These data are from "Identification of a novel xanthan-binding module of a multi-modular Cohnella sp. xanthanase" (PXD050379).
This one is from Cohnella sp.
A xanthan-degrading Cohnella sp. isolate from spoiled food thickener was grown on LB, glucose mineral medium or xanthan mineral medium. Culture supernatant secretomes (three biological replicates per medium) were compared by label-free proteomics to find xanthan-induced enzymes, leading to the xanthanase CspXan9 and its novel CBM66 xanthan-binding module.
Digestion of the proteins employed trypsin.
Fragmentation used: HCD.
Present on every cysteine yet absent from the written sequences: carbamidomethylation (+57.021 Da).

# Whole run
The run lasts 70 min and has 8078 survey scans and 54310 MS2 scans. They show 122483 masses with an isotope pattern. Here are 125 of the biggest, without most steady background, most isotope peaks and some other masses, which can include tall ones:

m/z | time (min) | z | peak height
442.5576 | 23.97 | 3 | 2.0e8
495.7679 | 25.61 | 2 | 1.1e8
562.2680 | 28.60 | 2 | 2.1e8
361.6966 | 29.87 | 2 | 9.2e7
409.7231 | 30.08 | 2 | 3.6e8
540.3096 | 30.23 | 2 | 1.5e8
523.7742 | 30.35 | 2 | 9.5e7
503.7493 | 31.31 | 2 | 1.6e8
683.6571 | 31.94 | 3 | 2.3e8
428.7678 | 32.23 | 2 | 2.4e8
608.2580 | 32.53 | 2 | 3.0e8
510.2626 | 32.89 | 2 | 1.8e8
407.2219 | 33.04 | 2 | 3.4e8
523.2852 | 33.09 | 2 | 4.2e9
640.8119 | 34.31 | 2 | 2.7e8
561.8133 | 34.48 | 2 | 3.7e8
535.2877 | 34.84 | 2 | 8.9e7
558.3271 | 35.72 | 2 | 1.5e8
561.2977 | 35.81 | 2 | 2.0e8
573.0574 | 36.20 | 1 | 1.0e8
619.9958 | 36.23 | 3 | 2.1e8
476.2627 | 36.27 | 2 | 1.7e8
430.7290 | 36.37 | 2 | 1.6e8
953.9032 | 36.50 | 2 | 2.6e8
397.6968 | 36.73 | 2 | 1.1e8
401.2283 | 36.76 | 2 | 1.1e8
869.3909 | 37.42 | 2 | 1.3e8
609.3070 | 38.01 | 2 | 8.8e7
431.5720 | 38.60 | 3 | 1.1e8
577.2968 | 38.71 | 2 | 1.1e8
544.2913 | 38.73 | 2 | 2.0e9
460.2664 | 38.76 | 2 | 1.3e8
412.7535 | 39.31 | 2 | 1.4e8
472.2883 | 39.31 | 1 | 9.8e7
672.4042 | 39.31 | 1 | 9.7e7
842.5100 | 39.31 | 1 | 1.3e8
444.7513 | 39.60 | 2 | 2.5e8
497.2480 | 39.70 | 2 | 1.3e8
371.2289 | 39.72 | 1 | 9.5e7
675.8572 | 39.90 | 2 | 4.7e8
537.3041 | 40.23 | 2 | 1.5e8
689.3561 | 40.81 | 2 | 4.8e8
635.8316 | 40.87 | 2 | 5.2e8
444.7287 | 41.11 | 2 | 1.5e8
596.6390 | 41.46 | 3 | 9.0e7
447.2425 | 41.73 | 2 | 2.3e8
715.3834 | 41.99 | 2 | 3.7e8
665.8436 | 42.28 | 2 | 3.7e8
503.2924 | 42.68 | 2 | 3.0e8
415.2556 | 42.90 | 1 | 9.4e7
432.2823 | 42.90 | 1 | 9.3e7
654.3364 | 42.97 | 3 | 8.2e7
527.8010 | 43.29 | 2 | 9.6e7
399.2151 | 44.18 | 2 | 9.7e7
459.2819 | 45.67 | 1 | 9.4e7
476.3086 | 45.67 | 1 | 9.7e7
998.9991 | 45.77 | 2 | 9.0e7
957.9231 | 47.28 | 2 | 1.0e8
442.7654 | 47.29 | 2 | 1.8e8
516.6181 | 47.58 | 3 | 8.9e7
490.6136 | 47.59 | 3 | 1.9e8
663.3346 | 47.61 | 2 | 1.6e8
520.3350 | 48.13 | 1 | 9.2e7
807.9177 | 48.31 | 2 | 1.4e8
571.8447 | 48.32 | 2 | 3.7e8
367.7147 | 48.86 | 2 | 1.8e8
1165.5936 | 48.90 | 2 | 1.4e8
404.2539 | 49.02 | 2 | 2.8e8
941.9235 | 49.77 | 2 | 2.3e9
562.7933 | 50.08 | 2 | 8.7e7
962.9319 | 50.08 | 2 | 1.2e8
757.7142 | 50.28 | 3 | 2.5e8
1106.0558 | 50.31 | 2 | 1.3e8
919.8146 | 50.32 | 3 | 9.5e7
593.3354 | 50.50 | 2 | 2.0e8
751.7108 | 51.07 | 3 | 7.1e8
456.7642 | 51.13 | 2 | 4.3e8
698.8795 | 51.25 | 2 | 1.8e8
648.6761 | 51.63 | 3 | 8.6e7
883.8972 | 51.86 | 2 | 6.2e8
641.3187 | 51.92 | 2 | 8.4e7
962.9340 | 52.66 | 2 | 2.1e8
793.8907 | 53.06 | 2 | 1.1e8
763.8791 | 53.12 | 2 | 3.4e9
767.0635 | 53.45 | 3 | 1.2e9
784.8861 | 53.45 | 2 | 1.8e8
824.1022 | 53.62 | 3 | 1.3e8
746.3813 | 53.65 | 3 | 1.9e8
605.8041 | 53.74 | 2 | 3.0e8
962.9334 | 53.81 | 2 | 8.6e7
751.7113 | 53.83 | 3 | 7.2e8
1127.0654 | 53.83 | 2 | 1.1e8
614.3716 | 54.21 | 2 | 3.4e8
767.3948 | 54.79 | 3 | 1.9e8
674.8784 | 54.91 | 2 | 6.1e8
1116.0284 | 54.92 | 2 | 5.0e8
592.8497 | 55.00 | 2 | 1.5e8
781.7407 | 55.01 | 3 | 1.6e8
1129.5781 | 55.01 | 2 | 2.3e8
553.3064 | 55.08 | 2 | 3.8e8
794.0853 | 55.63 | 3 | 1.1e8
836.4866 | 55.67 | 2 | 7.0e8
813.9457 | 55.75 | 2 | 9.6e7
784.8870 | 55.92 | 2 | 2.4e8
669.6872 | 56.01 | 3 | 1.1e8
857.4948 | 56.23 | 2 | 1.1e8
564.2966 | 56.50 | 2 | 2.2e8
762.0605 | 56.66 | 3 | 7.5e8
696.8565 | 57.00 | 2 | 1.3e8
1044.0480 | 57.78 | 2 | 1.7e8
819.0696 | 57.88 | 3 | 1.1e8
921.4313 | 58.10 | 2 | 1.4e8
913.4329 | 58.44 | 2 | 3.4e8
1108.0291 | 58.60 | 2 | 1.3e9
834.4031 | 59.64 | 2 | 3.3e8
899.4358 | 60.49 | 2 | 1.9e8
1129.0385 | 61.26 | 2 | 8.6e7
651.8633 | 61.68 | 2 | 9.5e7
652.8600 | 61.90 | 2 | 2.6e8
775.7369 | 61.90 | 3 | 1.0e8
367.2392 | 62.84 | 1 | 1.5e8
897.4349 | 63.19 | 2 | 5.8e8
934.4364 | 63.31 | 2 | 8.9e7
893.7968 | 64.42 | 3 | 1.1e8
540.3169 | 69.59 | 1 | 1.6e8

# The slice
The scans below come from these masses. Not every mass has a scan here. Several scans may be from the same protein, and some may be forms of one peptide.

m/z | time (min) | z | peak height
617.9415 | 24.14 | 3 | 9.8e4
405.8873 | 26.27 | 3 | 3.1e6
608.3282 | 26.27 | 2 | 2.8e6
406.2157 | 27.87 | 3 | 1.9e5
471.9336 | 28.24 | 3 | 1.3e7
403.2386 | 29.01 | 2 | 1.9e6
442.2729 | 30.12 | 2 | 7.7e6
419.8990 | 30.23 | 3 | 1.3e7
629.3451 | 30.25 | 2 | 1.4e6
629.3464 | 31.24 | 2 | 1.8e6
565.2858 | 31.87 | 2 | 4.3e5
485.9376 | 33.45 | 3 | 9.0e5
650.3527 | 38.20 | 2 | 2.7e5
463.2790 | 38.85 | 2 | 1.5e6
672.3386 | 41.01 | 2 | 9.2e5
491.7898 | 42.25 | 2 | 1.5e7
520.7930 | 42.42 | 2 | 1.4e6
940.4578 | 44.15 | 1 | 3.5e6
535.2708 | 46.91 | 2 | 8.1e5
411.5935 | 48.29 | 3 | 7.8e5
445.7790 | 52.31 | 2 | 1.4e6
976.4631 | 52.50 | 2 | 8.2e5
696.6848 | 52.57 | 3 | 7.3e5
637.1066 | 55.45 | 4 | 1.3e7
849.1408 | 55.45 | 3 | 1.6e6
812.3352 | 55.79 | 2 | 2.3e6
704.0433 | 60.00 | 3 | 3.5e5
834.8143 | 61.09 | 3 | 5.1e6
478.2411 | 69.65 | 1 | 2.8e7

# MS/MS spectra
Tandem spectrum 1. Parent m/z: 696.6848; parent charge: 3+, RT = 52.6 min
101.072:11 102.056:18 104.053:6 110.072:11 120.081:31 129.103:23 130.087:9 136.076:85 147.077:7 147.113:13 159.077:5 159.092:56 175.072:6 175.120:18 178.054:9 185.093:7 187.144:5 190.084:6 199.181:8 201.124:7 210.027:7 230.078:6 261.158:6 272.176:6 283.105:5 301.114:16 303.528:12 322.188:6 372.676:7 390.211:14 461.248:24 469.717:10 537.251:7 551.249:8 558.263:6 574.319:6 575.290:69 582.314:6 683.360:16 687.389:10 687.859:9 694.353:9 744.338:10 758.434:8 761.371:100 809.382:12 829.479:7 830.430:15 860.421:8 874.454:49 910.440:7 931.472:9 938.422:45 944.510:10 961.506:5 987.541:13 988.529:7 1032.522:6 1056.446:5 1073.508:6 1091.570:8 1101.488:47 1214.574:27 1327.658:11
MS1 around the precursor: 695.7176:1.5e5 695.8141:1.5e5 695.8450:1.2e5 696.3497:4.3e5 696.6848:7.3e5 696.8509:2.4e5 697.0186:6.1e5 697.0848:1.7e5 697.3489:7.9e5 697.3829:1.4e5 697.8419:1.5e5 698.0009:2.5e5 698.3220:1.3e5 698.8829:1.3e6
Peptide call: ALHESGVDEYLLWNATNR (good)
Protein: Glycoside hydrolase (KB449_08095, A0ABT6TG67, Cohnella hashimotonis)
Explained peaks:
m/z 102.056: immonium E
m/z 110.072: immonium H
m/z 136.076: immonium Y
m/z 159.092: immonium W
m/z 175.120: y1
m/z 322.188: b3
m/z 372.676: y6-17^2
m/z 390.211: y3
m/z 461.248: y4
m/z 469.717: b9^2
m/z 551.249: b10^2
m/z 558.263: y5-17
m/z 575.290: y5
m/z 694.353: b7
m/z 744.338: y6-17
m/z 761.371: y6
m/z 809.382: b8
m/z 874.454: y7
m/z 938.422: b9
m/z 987.541: y8
m/z 1101.488: b10
m/z 1214.574: b11
m/z 1327.658: b12

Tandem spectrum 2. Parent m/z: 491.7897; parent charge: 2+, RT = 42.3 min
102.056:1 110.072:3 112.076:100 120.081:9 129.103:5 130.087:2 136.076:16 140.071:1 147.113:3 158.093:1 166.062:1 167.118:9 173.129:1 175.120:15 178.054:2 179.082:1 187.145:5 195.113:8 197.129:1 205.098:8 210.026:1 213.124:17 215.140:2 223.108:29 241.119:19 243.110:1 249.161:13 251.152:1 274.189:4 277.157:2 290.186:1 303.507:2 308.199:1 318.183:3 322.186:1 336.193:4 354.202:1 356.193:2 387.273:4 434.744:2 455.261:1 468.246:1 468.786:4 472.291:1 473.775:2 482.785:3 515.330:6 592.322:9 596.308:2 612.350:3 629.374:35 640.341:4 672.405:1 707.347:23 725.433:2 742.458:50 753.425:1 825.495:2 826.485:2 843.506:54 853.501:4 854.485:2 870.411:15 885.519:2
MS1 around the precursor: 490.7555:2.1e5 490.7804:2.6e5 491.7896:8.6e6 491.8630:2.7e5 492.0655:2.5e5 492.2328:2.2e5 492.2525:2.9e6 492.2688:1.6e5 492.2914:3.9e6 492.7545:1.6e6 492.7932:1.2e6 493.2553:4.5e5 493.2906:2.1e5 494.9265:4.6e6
Peptide call: [+42.0106]-PTINQLVR (firm)
Protein: Small ribosomal subunit protein uS12 (rpsL, A0ABT6T978, Cohnella hashimotonis)
Explained peaks:
m/z 112.076: a1
m/z 140.071: b1
m/z 158.093: y1-17
m/z 175.120: y1
m/z 187.145: TI-28 internal
m/z 197.129: TI-18 internal
m/z 213.124: a2
m/z 215.140: TI internal
m/z 223.108: b2-18
m/z 241.119: b2
m/z 243.110: NQ internal
m/z 274.189: y2
m/z 336.193: b3-18
m/z 354.202: b3
m/z 356.193: INQ internal
m/z 387.273: y3
m/z 455.261: NQLV internal
m/z 468.246: b4
m/z 482.785: parent-18^2
m/z 515.330: y4
m/z 596.308: b5
m/z 612.350: y5-17
m/z 629.374: y5
m/z 725.433: y6-17
m/z 742.458: y6
m/z 825.495: y7-18
m/z 826.485: y7-17
m/z 843.506: y7

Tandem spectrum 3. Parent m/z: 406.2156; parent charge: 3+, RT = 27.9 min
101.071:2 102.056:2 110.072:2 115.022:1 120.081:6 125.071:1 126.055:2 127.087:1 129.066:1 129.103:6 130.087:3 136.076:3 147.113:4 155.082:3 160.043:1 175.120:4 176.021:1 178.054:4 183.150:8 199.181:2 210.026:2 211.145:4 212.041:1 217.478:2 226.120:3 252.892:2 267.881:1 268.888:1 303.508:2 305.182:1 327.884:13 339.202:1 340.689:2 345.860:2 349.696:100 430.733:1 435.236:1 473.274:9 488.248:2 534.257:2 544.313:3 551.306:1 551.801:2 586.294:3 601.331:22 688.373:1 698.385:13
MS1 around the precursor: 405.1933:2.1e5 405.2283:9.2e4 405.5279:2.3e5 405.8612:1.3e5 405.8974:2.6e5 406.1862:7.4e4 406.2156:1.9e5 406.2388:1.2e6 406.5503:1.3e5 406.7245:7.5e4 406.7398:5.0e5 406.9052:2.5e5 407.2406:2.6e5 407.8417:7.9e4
Peptide call: GALDTAGVNN[+0.9840]RK (tentative); else GALDTAGVN[+0.9840]NRK (speculative)
Protein: Small ribosomal subunit protein uS12 (rpsL, A0ABT6T978, Cohnella hashimotonis)
Explained peaks (first sequence):
m/z 101.071: a2
m/z 129.066: b2
m/z 129.103: y1-18
m/z 130.087: y1-17
m/z 147.113: y1
m/z 430.733: y8^2
m/z 488.248: y9^2
m/z 688.373: y6

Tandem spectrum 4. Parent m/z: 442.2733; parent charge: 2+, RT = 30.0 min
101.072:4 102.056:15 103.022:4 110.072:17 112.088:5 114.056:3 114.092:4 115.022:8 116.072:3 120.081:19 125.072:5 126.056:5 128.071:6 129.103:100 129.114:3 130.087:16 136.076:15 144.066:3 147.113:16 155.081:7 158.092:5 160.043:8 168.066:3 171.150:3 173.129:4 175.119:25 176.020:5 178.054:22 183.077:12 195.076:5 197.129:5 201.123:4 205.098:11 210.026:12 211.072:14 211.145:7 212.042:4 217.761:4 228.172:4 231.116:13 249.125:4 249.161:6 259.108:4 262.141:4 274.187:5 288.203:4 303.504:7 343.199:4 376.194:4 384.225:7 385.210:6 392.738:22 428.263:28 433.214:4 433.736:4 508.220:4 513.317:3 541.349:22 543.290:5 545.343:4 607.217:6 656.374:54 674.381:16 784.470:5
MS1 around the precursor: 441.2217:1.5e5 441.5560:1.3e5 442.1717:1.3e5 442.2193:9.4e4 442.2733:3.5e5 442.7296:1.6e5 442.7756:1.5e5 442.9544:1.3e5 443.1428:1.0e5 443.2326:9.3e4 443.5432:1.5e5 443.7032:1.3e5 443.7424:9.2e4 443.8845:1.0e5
Peptide call: VKDLPGVR (firm)
Protein: Small ribosomal subunit protein uS12 (rpsL, A0ABT6T978, Cohnella hashimotonis)
Explained peaks:
m/z 112.088: immonium R-17
m/z 129.114: immonium R
m/z 158.092: y1-17
m/z 175.119: y1
m/z 211.145: b2-17
m/z 228.172: b2
m/z 274.187: y2
m/z 343.199: b3
m/z 384.225: y7-17^2
m/z 392.738: y7^2
m/z 428.263: y4
m/z 541.349: y5
m/z 656.374: y6
m/z 784.470: y7

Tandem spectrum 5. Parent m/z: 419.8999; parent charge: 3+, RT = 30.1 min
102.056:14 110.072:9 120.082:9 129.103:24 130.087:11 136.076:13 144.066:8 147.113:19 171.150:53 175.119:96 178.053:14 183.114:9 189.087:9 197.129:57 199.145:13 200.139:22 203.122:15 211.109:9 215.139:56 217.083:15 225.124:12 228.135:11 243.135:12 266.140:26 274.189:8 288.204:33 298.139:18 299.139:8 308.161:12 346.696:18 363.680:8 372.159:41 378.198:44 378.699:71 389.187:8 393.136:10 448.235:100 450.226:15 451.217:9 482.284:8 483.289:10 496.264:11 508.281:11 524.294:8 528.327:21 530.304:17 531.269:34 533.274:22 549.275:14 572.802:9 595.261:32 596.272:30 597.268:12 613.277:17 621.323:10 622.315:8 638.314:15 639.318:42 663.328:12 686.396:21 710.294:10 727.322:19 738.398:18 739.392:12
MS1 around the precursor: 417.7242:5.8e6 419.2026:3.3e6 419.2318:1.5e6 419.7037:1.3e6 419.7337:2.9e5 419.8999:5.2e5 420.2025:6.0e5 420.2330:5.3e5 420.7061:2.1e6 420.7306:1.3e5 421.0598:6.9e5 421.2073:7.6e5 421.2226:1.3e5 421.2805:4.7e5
Peptide call: IETDLSAPQKR (firm)
Protein: Small ribosomal subunit protein uS12 (rpsL, A0ABT6T978, Cohnella hashimotonis)
Explained peaks:
m/z 102.056: immonium E
m/z 175.119: y1
m/z 215.139: a2
m/z 225.124: b2-18
m/z 243.135: b2
m/z 508.281: y9^2
m/z 528.327: y4
m/z 572.802: y10^2
m/z 686.396: y6

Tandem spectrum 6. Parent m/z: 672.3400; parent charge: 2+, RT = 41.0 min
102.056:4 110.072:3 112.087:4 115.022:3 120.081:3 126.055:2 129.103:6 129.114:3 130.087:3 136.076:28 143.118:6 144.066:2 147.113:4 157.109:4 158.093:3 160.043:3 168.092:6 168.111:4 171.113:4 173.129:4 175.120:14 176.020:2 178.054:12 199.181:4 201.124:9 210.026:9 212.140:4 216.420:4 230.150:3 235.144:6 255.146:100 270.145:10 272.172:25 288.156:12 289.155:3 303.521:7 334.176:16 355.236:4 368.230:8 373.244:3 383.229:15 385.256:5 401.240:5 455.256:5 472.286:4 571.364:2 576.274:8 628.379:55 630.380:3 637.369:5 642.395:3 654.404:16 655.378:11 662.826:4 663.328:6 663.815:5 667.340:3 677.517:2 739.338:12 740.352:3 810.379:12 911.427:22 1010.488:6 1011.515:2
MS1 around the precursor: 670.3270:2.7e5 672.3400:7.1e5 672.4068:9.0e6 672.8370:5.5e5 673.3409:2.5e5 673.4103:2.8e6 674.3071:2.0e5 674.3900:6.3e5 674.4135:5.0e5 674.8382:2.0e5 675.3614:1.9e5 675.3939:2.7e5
Peptide call: GIYVTAYSAGGER (firm)
Protein: a variant or close relative of Glycoside hydrolase (KB449_08095, A0ABT6TG67, Cohnella hashimotonis)
Explained peaks:
m/z 102.056: immonium E
m/z 112.087: immonium R-17
m/z 129.114: immonium R
m/z 136.076: immonium Y
m/z 143.118: a2
m/z 157.109: y1-18
m/z 158.093: y1-17
m/z 171.113: b2
m/z 175.120: y1
m/z 334.176: b3
m/z 576.274: y6
m/z 663.328: parent-18^2
m/z 663.815: parent-17^2
m/z 739.338: y7
m/z 810.379: y8
m/z 911.427: y9
m/z 1010.488: y10

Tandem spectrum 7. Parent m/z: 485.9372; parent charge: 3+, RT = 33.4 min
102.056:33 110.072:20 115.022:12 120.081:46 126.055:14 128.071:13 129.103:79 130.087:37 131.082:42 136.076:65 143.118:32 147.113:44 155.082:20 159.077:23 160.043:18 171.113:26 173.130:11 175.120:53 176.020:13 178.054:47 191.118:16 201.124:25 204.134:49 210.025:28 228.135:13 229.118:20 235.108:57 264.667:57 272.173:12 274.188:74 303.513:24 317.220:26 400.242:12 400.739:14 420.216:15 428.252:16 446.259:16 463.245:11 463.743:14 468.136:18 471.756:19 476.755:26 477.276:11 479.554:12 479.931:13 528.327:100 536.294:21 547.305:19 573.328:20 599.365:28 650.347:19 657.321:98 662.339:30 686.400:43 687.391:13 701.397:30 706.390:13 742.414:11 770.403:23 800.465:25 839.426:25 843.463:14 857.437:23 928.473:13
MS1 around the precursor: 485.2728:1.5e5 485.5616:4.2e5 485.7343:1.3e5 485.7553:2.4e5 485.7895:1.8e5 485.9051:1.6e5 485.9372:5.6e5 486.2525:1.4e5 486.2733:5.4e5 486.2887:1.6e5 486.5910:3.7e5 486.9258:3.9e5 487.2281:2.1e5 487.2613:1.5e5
Peptide call: none found

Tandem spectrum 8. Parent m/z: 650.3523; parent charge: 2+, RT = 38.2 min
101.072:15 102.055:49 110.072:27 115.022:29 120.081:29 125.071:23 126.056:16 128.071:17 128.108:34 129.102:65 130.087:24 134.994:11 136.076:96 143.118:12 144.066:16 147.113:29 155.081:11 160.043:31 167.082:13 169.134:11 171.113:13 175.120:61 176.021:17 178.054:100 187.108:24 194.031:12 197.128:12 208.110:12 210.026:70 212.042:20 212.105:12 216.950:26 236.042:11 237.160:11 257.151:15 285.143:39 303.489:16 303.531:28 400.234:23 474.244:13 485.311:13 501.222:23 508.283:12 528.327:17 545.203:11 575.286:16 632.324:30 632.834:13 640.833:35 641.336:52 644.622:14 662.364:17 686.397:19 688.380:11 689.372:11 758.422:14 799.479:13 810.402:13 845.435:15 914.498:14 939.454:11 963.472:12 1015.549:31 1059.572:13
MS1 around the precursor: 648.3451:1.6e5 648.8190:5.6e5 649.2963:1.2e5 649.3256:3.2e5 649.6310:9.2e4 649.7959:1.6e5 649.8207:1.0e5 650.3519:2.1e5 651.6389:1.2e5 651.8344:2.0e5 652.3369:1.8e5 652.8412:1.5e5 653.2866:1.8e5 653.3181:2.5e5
Relative to scan 5, the neutral mass is about 42.01 Da heavier. The peaks in common include scan 5's y1, y4, y6 and y9^2. Moved by the same mass: scan 5's b2 to 285.143.
Peptide call: [+42.0106]-IETDLSAPQKR (fair)
Protein: Small ribosomal subunit protein uS12 (rpsL, A0ABT6T978, Cohnella hashimotonis), if the peptide is right
Explained peaks:
m/z 101.072: immonium Q
m/z 102.055: immonium E
m/z 128.108: a1
m/z 175.120: y1
m/z 257.151: a2
m/z 285.143: b2
m/z 501.222: b4
m/z 508.283: y9^2
m/z 528.327: y4
m/z 686.397: y6
m/z 799.479: y7
m/z 914.498: y8
m/z 1015.549: y9

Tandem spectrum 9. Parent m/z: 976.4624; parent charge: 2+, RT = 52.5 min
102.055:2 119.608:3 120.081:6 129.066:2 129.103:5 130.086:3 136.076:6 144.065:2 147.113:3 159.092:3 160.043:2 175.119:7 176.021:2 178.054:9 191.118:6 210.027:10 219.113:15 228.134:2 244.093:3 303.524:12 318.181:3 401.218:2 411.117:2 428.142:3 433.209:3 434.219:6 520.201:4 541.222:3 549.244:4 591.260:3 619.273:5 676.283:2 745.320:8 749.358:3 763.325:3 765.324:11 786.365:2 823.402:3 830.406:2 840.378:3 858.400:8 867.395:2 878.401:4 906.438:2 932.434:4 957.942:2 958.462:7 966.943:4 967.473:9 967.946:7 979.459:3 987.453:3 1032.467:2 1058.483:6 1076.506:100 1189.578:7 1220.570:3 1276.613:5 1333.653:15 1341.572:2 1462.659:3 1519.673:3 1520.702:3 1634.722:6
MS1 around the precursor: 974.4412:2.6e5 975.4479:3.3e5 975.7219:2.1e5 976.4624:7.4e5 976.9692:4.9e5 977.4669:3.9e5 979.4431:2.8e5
Peptide call: AFVDGEGSIPTLSEDMQR (firm)
Protein: Alkaline shock response membrane anchor protein AmaP (amaP, A0ABT6TEV5, Cohnella hashimotonis)
Explained peaks:
m/z 102.055: immonium E
m/z 120.081: immonium F
m/z 175.119: y1
m/z 191.118: a2
m/z 219.113: b2
m/z 244.093: GEG internal
m/z 318.181: b3
m/z 433.209: b4
m/z 434.219: y3
m/z 549.244: y4
m/z 619.273: b6
m/z 676.283: b7
m/z 745.320: b8-18
m/z 763.325: b8
m/z 765.324: y6
m/z 858.400: b9-18
m/z 867.395: y16^2
m/z 878.401: y7
m/z 932.434: y17-17^2
m/z 967.946: parent-17^2
m/z 979.459: y8
m/z 1058.483: y9-18
m/z 1076.506: y9
m/z 1189.578: y10
m/z 1276.613: y11
m/z 1333.653: y12
m/z 1462.659: y13
m/z 1634.722: y15

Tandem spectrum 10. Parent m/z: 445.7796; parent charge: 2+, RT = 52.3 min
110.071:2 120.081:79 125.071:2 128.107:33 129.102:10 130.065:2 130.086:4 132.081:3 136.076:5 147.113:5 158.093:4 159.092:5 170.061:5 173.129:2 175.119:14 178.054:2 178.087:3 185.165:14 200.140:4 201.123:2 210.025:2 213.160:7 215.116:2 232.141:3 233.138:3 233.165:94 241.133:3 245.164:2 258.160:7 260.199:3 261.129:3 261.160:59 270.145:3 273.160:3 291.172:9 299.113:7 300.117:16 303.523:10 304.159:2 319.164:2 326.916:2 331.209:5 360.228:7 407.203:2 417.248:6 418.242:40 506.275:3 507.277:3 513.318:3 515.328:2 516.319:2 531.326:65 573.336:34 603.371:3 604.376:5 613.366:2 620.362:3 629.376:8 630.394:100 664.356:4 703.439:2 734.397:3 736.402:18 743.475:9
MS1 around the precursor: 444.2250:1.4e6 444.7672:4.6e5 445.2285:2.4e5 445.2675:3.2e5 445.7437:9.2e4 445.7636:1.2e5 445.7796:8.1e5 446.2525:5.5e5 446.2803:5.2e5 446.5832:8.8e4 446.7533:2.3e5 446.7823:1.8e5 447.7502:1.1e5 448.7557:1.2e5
Peptide call: FLVLSVGR (firm)
Protein: Alkaline shock response membrane anchor protein AmaP (amaP, A0ABT6TEV5, Cohnella hashimotonis)
Explained peaks:
m/z 120.081: immonium F
m/z 158.093: y1-17
m/z 173.129: LS-28 internal
m/z 175.119: y1
m/z 185.165: LV-28 internal
m/z 201.123: LS internal
m/z 213.160: LV internal
m/z 215.116: y2-17
m/z 232.141: y2
m/z 233.165: a2
m/z 261.160: b2
m/z 331.209: y3
m/z 360.228: b3
m/z 418.242: y4
m/z 513.318: y5-18
m/z 531.326: y5
m/z 613.366: y6-17
m/z 630.394: y6
m/z 743.475: y7

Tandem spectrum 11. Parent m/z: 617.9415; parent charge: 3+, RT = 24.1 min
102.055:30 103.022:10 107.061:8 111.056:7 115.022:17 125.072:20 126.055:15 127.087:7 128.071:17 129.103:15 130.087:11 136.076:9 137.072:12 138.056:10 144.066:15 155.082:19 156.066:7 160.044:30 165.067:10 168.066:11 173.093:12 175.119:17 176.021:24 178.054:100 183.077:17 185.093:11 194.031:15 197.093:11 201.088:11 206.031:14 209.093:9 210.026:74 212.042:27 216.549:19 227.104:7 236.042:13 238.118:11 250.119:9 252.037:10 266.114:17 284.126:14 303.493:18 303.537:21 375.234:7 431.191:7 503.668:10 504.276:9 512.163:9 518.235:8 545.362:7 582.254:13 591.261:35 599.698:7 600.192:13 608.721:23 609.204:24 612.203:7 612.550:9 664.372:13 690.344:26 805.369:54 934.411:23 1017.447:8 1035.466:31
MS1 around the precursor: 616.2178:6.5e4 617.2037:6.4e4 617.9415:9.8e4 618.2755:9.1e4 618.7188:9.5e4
Peptide call: unassigned

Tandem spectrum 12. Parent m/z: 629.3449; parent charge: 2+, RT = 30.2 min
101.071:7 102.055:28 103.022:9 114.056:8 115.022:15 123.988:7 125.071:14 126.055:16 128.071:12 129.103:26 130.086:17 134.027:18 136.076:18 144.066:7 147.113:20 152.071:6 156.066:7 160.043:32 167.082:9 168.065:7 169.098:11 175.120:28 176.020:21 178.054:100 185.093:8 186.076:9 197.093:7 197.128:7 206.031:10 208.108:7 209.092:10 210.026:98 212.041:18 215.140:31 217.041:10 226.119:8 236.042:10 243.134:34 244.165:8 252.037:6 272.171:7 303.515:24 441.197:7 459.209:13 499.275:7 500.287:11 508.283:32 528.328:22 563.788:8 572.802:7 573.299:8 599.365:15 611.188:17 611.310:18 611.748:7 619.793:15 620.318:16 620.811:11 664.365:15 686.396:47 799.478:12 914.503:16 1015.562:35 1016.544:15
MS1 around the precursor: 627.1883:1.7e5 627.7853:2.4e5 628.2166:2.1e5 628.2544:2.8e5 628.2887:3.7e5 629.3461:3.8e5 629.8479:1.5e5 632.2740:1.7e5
The same neutral mass as scan 5, at another charge and at about the same time. The peaks in common include scan 5's b2, y1, y4, y6, y9^2 and y10^2.
Peptide call: IETDLSAPQKR (firm)
Protein: Small ribosomal subunit protein uS12 (rpsL, A0ABT6T978, Cohnella hashimotonis)
Explained peaks:
m/z 101.071: immonium Q
m/z 102.055: immonium E
m/z 175.120: y1
m/z 215.140: a2
m/z 243.134: b2
m/z 441.197: b4-18
m/z 459.209: b4
m/z 499.275: y9-18^2
m/z 508.283: y9^2
m/z 528.328: y4
m/z 572.802: y10^2
m/z 573.299: y10^2+i
m/z 599.365: y5
m/z 686.396: y6
m/z 799.478: y7
m/z 914.503: y8
m/z 1015.562: y9

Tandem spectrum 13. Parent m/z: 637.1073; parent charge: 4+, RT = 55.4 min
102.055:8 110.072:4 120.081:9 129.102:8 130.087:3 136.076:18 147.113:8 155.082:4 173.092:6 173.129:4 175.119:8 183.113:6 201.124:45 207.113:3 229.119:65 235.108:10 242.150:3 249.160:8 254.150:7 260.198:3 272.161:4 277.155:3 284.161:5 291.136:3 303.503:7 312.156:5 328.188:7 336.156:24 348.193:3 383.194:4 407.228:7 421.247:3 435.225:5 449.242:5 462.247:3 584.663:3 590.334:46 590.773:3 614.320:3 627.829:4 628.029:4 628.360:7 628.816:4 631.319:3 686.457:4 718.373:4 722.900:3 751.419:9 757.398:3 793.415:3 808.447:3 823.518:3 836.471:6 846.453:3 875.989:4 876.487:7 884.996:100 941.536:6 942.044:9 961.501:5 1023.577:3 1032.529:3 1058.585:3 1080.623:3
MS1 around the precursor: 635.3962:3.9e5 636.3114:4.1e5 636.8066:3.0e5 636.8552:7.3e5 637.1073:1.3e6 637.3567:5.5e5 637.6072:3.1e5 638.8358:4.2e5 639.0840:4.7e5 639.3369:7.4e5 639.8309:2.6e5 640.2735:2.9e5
Peptide call: VEVTAYIPGIGHNLQEHSVVLIR at M+1 (firm)
Protein: Small ribosomal subunit protein uS12 (rpsL, A0ABT6T978, Cohnella hashimotonis)
Explained peaks:
m/z 102.055: immonium E
m/z 110.072: immonium H
m/z 136.076: immonium Y
m/z 155.082: PG internal
m/z 173.092: TA internal
m/z 175.119: y1
m/z 201.124: a2
m/z 207.113: AY-28 internal
m/z 229.119: b2
m/z 235.108: AY internal
m/z 242.150: LQ internal
m/z 249.160: YI-28 internal
m/z 254.150: VTA-18 internal
m/z 272.161: VTA internal
m/z 277.155: YI internal
m/z 328.188: b3
m/z 336.156: TAY internal
m/z 348.193: AYI internal
m/z 435.225: VTAY internal
m/z 449.242: TAYI internal
m/z 462.247: PGIGH internal
m/z 590.334: y16^3
m/z 628.029: y17^3
m/z 628.360: y17^3+i
m/z 686.457: y6
m/z 722.900: y12^2
m/z 751.419: y13^2
m/z 823.518: y7
m/z 836.471: y15^2
m/z 875.989: y16-18^2
m/z 876.487: y16-17^2
m/z 884.996: y16^2
m/z 941.536: y17^2
m/z 942.044: y17^2+i
m/z 1058.585: y19^2
m/z 1080.623: y9

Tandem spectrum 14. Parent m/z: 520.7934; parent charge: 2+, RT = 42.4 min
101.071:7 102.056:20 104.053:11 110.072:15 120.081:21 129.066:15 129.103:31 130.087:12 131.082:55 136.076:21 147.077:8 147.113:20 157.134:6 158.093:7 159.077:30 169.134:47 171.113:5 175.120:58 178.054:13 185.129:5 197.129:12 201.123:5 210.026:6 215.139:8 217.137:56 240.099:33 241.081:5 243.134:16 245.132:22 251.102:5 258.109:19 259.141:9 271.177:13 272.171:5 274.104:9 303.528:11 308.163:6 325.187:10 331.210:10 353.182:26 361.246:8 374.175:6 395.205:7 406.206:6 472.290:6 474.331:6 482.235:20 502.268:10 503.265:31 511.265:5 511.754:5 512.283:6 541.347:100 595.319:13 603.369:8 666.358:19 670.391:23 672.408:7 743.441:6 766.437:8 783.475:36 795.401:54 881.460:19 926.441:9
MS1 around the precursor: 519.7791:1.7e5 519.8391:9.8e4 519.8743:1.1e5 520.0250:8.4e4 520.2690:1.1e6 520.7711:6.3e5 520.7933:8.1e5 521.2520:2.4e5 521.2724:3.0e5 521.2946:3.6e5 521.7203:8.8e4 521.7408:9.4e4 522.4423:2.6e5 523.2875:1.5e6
Peptide call: EQLEPLGVR (firm)
Protein: Glycoside hydrolase (KB449_08095, A0ABT6TG67, Cohnella hashimotonis)
Explained peaks:
m/z 101.071: immonium Q
m/z 102.056: a1
m/z 158.093: y1-17
m/z 175.120: y1
m/z 240.099: b2-18
m/z 241.081: b2-17
m/z 258.109: b2
m/z 271.177: y5^2
m/z 331.210: y3
m/z 353.182: b3-18
m/z 512.283: parent-17^2
m/z 541.347: y5
m/z 670.391: y6
m/z 783.475: y7

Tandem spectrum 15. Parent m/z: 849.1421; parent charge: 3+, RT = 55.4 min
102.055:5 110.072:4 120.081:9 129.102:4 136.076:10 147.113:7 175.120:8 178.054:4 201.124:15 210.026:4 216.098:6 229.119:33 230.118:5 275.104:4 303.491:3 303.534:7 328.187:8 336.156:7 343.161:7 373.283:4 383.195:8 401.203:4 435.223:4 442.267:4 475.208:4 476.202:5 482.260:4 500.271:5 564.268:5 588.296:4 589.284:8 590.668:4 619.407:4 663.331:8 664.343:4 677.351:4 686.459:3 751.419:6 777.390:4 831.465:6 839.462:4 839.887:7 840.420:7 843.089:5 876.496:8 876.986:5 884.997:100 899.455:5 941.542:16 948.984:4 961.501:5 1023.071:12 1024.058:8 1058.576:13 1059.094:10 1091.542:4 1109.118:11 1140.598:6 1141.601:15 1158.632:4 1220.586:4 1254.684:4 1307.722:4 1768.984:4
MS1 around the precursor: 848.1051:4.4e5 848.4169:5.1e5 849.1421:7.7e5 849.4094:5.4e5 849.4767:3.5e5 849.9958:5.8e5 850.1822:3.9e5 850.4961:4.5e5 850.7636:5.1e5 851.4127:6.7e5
Peptide call: VEVTAYIPGIGHNLQEHSVVLIR at M+1 (good)
Protein: Small ribosomal subunit protein uS12 (rpsL, A0ABT6T978, Cohnella hashimotonis)
Explained peaks:
m/z 102.055: immonium E
m/z 110.072: immonium H
m/z 136.076: immonium Y
m/z 175.120: y1
m/z 201.124: a2
m/z 229.119: b2
m/z 328.187: b3
m/z 336.156: TAY internal
m/z 401.203: EVTA internal
m/z 435.223: VTAY internal
m/z 482.260: b5-18
m/z 500.271: b5
m/z 663.331: b6
m/z 686.459: y6
m/z 751.419: y13^2
m/z 876.496: y16-17^2
m/z 884.997: y16^2
m/z 941.542: y17^2
m/z 1023.071: y18^2
m/z 1058.576: y19^2
m/z 1109.118: y20^2
m/z 1158.632: y21^2
m/z 1768.984: y16

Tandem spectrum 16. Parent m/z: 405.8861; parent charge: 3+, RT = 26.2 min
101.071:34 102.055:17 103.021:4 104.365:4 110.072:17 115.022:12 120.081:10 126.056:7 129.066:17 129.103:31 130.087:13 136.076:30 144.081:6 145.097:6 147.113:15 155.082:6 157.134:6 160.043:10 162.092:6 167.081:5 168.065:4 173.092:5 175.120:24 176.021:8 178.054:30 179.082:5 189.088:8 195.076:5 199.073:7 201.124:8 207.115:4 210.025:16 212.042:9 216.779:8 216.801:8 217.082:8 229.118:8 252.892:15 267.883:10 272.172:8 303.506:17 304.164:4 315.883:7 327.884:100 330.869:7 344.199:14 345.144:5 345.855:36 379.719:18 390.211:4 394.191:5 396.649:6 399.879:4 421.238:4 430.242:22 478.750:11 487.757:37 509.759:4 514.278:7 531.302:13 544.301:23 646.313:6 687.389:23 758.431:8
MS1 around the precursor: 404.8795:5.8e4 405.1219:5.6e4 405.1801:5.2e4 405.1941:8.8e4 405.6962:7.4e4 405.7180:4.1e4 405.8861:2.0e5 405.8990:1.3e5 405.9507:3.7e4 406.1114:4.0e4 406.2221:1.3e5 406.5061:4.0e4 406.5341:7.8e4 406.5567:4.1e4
Peptide call: GALDTAGVNNRK (firm)
Protein: Small ribosomal subunit protein uS12 (rpsL, A0ABT6T978, Cohnella hashimotonis)
Explained peaks:
m/z 101.071: a2
m/z 129.066: b2
m/z 129.103: y1-18
m/z 130.087: y1-17
m/z 147.113: y1
m/z 344.199: y6^2
m/z 345.144: DTAG internal
m/z 379.719: y7^2
m/z 399.879: parent-18^3
m/z 421.238: y8-18^2
m/z 430.242: y8^2
m/z 478.750: y9-18^2
m/z 487.757: y9^2
m/z 514.278: y4-17
m/z 531.302: y4
m/z 544.301: y10^2
m/z 687.389: y6
m/z 758.431: y7

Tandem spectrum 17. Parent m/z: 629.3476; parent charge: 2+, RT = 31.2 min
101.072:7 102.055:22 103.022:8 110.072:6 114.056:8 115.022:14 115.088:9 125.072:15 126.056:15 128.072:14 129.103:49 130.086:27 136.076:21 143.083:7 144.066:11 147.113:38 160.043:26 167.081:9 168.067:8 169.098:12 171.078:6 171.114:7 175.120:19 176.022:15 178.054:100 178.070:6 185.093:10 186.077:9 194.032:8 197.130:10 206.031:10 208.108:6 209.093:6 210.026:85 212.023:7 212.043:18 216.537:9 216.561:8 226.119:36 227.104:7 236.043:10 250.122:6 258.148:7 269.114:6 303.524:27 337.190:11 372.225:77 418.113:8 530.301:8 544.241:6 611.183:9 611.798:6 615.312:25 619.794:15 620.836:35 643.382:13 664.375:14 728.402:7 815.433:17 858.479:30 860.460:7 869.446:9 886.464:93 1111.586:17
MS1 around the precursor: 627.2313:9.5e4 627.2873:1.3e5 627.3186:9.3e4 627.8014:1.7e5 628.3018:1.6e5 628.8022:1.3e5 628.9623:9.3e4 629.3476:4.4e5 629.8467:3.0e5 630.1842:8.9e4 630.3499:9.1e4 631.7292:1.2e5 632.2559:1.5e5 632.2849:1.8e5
Peptide call: RIETDLSAPQK (firm)
Protein: Small ribosomal subunit protein uS12 (rpsL, A0ABT6T978, Cohnella hashimotonis)
Explained peaks:
m/z 101.072: immonium Q
m/z 102.055: immonium E
m/z 129.103: y1-18
m/z 130.086: y1-17
m/z 147.113: y1
m/z 258.148: y2-17
m/z 372.225: y3
m/z 530.301: y5
m/z 615.312: b5
m/z 620.836: parent-17^2
m/z 643.382: y6
m/z 728.402: b6
m/z 815.433: b7
m/z 858.479: a8
m/z 869.446: b8-17
m/z 886.464: b8
m/z 1111.586: b10

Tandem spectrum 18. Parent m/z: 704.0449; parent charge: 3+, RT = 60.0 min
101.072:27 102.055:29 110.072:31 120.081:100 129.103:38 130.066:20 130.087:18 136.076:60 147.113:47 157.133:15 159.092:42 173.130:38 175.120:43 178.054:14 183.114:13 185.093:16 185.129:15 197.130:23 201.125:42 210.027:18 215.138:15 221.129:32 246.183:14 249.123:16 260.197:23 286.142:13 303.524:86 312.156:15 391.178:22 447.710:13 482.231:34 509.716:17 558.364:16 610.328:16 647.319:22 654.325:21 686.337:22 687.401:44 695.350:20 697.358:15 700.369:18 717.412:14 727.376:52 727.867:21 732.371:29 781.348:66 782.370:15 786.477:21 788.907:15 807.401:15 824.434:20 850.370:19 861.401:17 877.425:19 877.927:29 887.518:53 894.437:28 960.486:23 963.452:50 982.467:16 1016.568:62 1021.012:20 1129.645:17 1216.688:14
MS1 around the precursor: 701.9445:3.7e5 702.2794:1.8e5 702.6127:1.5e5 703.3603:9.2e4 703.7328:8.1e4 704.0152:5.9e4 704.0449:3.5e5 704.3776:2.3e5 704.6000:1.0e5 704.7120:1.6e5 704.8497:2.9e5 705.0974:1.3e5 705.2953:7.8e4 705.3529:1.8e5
Peptide call: TEHGDIQISIETVENLALK (firm)
Protein: Alkaline shock response membrane anchor protein AmaP (amaP, A0ABT6TEV5, Cohnella hashimotonis)
Explained peaks:
m/z 101.072: immonium Q
m/z 102.055: immonium E
m/z 110.072: immonium H
m/z 129.103: y1-18
m/z 130.087: y1-17
m/z 147.113: y1
m/z 260.197: y2
m/z 286.142: GDI internal
m/z 391.178: b7^2
m/z 482.231: b9-18^2
m/z 558.364: y5
m/z 687.401: y6
m/z 781.348: b7
m/z 786.477: y7
m/z 887.518: y8
m/z 894.437: b8
m/z 963.452: b9-18
m/z 1016.568: y9
m/z 1129.645: y10
m/z 1216.688: y11

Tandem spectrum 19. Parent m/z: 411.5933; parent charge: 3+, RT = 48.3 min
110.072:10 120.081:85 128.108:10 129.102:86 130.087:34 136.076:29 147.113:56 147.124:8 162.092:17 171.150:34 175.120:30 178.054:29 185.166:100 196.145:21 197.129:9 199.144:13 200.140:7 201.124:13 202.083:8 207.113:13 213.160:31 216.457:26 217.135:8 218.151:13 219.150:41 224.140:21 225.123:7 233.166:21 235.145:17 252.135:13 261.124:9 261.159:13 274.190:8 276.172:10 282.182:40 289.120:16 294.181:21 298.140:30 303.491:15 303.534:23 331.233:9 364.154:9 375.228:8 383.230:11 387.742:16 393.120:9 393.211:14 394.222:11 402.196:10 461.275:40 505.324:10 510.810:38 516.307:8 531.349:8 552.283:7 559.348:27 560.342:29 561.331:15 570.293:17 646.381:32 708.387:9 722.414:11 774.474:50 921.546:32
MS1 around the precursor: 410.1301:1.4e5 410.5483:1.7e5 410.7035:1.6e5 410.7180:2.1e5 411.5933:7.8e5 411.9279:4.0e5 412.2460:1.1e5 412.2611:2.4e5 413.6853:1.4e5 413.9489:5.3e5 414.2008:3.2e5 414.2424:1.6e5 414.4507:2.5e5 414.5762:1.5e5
Peptide call: no peptide assigned

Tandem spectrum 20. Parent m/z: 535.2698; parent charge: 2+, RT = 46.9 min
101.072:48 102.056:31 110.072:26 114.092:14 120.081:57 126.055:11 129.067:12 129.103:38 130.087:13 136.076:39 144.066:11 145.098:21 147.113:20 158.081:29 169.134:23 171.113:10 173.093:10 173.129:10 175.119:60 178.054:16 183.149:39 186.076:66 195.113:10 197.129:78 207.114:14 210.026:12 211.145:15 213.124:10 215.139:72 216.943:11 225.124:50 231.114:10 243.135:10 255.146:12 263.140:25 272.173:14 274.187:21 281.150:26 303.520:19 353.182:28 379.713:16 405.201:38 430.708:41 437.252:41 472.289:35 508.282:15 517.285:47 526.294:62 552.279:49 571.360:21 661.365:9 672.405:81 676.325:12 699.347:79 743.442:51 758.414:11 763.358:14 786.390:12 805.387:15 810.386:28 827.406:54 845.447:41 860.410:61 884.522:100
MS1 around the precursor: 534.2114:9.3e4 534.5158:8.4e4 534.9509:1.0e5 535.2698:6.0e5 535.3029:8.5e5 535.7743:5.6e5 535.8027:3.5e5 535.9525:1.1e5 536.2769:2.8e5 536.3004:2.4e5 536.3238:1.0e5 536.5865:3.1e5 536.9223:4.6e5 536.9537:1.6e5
Peptide call: EIQFDYVR (firm)
Protein: Glycoside hydrolase (KB449_08095, A0ABT6TG67, Cohnella hashimotonis)
Explained peaks:
m/z 101.072: immonium Q
m/z 102.056: a1
m/z 120.081: immonium F
m/z 136.076: immonium Y
m/z 175.119: y1
m/z 215.139: a2
m/z 225.124: b2-18
m/z 243.135: b2
m/z 274.187: y2
m/z 353.182: b3-18
m/z 405.201: y6-18^2
m/z 437.252: y3
m/z 552.279: y4
m/z 699.347: y5
m/z 810.386: y6-17
m/z 827.406: y6

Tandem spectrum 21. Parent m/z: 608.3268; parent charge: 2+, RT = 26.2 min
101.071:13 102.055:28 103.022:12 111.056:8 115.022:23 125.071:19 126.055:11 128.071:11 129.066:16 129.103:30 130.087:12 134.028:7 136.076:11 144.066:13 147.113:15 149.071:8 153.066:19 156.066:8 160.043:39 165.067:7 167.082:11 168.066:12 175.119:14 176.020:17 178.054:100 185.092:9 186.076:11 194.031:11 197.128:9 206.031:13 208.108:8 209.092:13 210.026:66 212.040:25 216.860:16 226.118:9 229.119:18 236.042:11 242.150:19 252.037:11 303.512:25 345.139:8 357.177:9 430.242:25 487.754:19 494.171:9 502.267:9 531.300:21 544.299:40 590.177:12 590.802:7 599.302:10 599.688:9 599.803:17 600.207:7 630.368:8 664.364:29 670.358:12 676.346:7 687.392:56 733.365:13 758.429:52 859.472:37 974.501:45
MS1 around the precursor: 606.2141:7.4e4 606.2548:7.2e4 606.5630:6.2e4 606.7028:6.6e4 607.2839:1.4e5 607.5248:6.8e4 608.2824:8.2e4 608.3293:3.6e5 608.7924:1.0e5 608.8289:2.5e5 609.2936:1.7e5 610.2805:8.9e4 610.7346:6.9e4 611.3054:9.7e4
The same neutral mass as scan 16, in a different charge state and at about the same time. Shared peaks include scan 16's b2, y1, y4, y6, y7, y8^2, y9^2 and y10^2.
Peptide call: GALDTAGVNNRK (firm)
Protein: Small ribosomal subunit protein uS12 (rpsL, A0ABT6T978, Cohnella hashimotonis)
Explained peaks:
m/z 101.071: a2
m/z 111.056: b2-18
m/z 129.066: b2
m/z 129.103: y1-18
m/z 130.087: y1-17
m/z 147.113: y1
m/z 242.150: b3
m/z 345.139: DTAG internal
m/z 357.177: b4
m/z 430.242: y8^2
m/z 487.754: y9^2
m/z 531.300: y4
m/z 544.299: y10^2
m/z 630.368: y5
m/z 670.358: y6-17
m/z 687.392: y6
m/z 758.429: y7
m/z 859.472: y8
m/z 974.501: y9

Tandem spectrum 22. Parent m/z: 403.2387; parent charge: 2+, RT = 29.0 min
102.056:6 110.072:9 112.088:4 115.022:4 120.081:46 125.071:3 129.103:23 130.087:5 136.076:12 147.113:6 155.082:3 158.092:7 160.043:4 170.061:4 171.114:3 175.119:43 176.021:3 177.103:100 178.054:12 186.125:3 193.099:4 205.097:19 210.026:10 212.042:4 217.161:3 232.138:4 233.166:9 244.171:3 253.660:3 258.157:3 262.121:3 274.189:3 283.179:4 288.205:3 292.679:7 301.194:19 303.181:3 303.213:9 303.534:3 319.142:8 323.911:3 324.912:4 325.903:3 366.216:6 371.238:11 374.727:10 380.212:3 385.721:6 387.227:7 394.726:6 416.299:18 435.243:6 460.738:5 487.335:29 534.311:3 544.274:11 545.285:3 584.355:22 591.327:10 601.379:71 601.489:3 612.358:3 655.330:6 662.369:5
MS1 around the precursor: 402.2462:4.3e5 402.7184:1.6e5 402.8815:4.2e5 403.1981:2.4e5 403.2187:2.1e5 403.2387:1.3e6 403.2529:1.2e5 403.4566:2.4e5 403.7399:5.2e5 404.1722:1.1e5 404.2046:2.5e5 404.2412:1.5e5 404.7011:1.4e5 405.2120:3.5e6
Peptide call: GFNALKR (good)
Protein: Small ribosomal subunit protein uS12 (rpsL, A0ABT6T978, Cohnella hashimotonis)
Explained peaks:
m/z 112.088: immonium R-17
m/z 120.081: immonium F
m/z 158.092: y1-17
m/z 175.119: y1
m/z 177.103: a2
m/z 205.097: b2
m/z 244.171: y4^2
m/z 262.121: FN internal
m/z 292.679: y5-17^2
m/z 301.194: y5^2
m/z 303.213: y2
m/z 319.142: b3
m/z 366.216: y6-17^2
m/z 374.727: y6^2
m/z 394.726: parent-17^2
m/z 416.299: y3
m/z 487.335: y4
m/z 584.355: y5-17
m/z 601.379: y5

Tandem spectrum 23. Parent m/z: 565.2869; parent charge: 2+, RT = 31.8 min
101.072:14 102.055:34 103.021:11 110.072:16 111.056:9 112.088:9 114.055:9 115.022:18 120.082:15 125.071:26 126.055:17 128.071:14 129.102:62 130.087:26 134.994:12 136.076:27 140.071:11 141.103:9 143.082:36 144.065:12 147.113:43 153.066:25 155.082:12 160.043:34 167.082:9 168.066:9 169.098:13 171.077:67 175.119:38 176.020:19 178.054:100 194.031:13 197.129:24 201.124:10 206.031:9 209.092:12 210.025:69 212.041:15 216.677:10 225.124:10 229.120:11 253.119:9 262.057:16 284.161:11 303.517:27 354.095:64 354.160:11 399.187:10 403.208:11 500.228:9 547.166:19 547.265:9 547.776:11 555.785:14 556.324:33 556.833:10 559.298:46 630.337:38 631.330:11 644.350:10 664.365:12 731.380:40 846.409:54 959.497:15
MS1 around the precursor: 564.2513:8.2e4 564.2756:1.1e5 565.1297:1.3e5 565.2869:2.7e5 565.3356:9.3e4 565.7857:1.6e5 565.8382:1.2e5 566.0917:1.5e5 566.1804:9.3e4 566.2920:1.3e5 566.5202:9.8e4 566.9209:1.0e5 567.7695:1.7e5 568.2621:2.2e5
Peptide call: [+42.0106]-GALDTAGVNNR (good)
Protein: Small ribosomal subunit protein uS12 (rpsL, A0ABT6T978, Cohnella hashimotonis)
Explained peaks:
m/z 112.088: immonium R-17
m/z 143.082: a2
m/z 153.066: b2-18
m/z 171.077: b2
m/z 175.119: y1
m/z 284.161: b3
m/z 399.187: b4
m/z 403.208: y3
m/z 500.228: b5
m/z 559.298: y5
m/z 630.337: y6
m/z 731.380: y7
m/z 846.409: y8
m/z 959.497: y9

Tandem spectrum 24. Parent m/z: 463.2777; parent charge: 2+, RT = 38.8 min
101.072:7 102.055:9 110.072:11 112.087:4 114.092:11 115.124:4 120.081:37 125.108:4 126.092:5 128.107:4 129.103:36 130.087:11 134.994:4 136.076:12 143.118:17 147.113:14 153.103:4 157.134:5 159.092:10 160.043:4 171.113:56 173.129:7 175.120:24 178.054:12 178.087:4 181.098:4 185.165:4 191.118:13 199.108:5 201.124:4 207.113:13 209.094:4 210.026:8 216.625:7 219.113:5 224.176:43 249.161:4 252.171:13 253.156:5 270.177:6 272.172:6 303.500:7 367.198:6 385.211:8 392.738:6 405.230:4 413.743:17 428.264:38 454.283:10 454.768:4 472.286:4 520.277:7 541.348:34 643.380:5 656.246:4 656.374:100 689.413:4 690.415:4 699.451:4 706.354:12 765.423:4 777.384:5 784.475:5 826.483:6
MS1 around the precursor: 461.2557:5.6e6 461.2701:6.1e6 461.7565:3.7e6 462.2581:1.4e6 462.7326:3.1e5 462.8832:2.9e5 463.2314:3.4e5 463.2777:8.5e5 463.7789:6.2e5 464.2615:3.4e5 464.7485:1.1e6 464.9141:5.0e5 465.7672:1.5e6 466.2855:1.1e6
Relative to scan 4, the neutral mass is about 42.01 Da heavier. Recurring here: scan 4's y1, y4, y5, y6, y7 and y7^2. Shifted by that mass: scan 4's b2 to 270.177, b3 to 385.211.
Peptide call: [+42.0106]-VKDLPGVR (good)
Protein: Small ribosomal subunit protein uS12 (rpsL, A0ABT6T978, Cohnella hashimotonis)
Explained peaks:
m/z 112.087: immonium R-17
m/z 114.092: a1
m/z 175.120: y1
m/z 252.171: b2-18
m/z 253.156: b2-17
m/z 270.177: b2
m/z 367.198: b3-18
m/z 385.211: b3
m/z 392.738: y7^2
m/z 428.264: y4
m/z 454.768: parent-17^2
m/z 541.348: y5
m/z 656.374: y6
m/z 784.475: y7

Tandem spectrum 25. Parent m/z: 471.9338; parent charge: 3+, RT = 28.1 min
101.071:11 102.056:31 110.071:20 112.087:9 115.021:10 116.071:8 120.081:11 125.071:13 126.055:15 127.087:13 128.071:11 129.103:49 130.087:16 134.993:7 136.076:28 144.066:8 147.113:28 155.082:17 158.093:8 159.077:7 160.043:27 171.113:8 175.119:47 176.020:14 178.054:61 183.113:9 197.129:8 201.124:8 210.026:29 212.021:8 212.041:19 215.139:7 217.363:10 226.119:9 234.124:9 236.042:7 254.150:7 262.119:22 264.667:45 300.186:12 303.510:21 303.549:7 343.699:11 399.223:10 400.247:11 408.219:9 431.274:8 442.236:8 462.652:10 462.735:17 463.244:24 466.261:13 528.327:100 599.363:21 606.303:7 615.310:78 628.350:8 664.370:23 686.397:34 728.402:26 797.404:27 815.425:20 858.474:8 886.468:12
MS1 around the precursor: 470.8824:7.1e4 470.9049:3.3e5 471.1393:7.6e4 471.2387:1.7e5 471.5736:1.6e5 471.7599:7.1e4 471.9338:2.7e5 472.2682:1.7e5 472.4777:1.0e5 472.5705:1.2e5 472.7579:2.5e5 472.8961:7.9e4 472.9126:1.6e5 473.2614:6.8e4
Against scan 17, the neutral mass is about 156.10 Da heavier. Shared peaks include that scan's b5, b6, b7 and b8. Moved by the same mass: that scan's y3 to 528.327 (y4 here), y5 to 686.397 (y6 here).
Peptide call: RIETDLSAPQKR (firm)
Protein: Small ribosomal subunit protein uS12 (rpsL, A0ABT6T978, Cohnella hashimotonis)
Explained peaks:
m/z 101.071: immonium Q
m/z 102.056: immonium E
m/z 112.087: immonium R-17
m/z 127.087: b2-17^2
m/z 158.093: y1-17
m/z 159.077: SA internal
m/z 175.119: y1
m/z 183.113: LS-18 internal
m/z 201.124: LS internal
m/z 226.119: PQ internal
m/z 264.667: y4^2
m/z 300.186: y5^2
m/z 343.699: y6^2
m/z 400.247: y7^2
m/z 408.219: b7^2
m/z 431.274: y3
m/z 466.261: parent-17^3
m/z 528.327: y4
m/z 599.363: y5
m/z 615.310: b5
m/z 686.397: y6
m/z 728.402: b6
m/z 815.425: b7
m/z 858.474: a8
m/z 886.468: b8

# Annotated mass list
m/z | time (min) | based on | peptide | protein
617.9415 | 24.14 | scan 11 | unknown | -
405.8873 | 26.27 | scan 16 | GALDTAGVNNRK | rpsL
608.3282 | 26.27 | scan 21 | GALDTAGVNNRK | rpsL
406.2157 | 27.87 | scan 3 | GALDTAGVNN[+0.9840]RK (site uncertain) | rpsL
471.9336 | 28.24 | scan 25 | RIETDLSAPQKR | rpsL
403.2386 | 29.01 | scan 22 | GFNALKR | rpsL
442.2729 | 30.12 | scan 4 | VKDLPGVR | rpsL
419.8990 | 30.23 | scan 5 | IETDLSAPQKR | rpsL
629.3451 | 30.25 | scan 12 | IETDLSAPQKR | rpsL
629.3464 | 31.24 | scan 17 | RIETDLSAPQK | rpsL
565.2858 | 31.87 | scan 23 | [+42.0106]-GALDTAGVNNR | rpsL
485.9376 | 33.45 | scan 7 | unknown | -
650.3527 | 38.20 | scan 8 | [+42.0106]-IETDLSAPQKR (uncertain) | rpsL, if the peptide is right
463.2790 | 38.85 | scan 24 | [+42.0106]-VKDLPGVR | rpsL
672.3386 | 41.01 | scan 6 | GIYVTAYSAGGER | a variant or close relative of Glycoside hydrolase (A0ABT6TG67)
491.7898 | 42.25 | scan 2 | [+42.0106]-PTINQLVR | rpsL
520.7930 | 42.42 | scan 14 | EQLEPLGVR | Glycoside hydrolase (A0ABT6TG67)
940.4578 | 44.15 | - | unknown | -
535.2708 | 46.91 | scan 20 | EIQFDYVR | Glycoside hydrolase (A0ABT6TG67)
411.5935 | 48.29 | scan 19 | unknown | -
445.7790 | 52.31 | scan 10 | FLVLSVGR | amaP
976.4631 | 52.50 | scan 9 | AFVDGEGSIPTLSEDMQR | amaP
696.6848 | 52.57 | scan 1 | ALHESGVDEYLLWNATNR | Glycoside hydrolase (A0ABT6TG67)
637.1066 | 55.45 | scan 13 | VEVTAYIPGIGHNLQEHSVVLIR at M+1 | rpsL
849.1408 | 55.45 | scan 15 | VEVTAYIPGIGHNLQEHSVVLIR at M+1 | rpsL
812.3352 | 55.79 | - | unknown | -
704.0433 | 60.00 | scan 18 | TEHGDIQISIETVENLALK | amaP
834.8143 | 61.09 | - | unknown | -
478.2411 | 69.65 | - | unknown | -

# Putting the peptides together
- Scans 1, 6, 14 and 20: 4 peptides of Glycoside hydrolase (KB449_08095, A0ABT6TG67, Cohnella hashimotonis) or of its close relatives.
- Scans 2, 3, 4, 5, 12, 13, 15, 16, 17, 21, 22, 23, 24 and 25: 9 peptides of Small ribosomal subunit protein uS12 (rpsL, A0ABT6T978, Cohnella hashimotonis). These scans cover residues 2-9, 27-44, 74-96, 100-107 and 113-124 of its 139 residues. Scan 8 may belong here too.
- Scans 9, 10 and 18: 3 peptides of Alkaline shock response membrane anchor protein AmaP (amaP, A0ABT6TEV5, Cohnella hashimotonis). These scans cover residues 69-76, 88-106 and 134-151 of its 187 residues.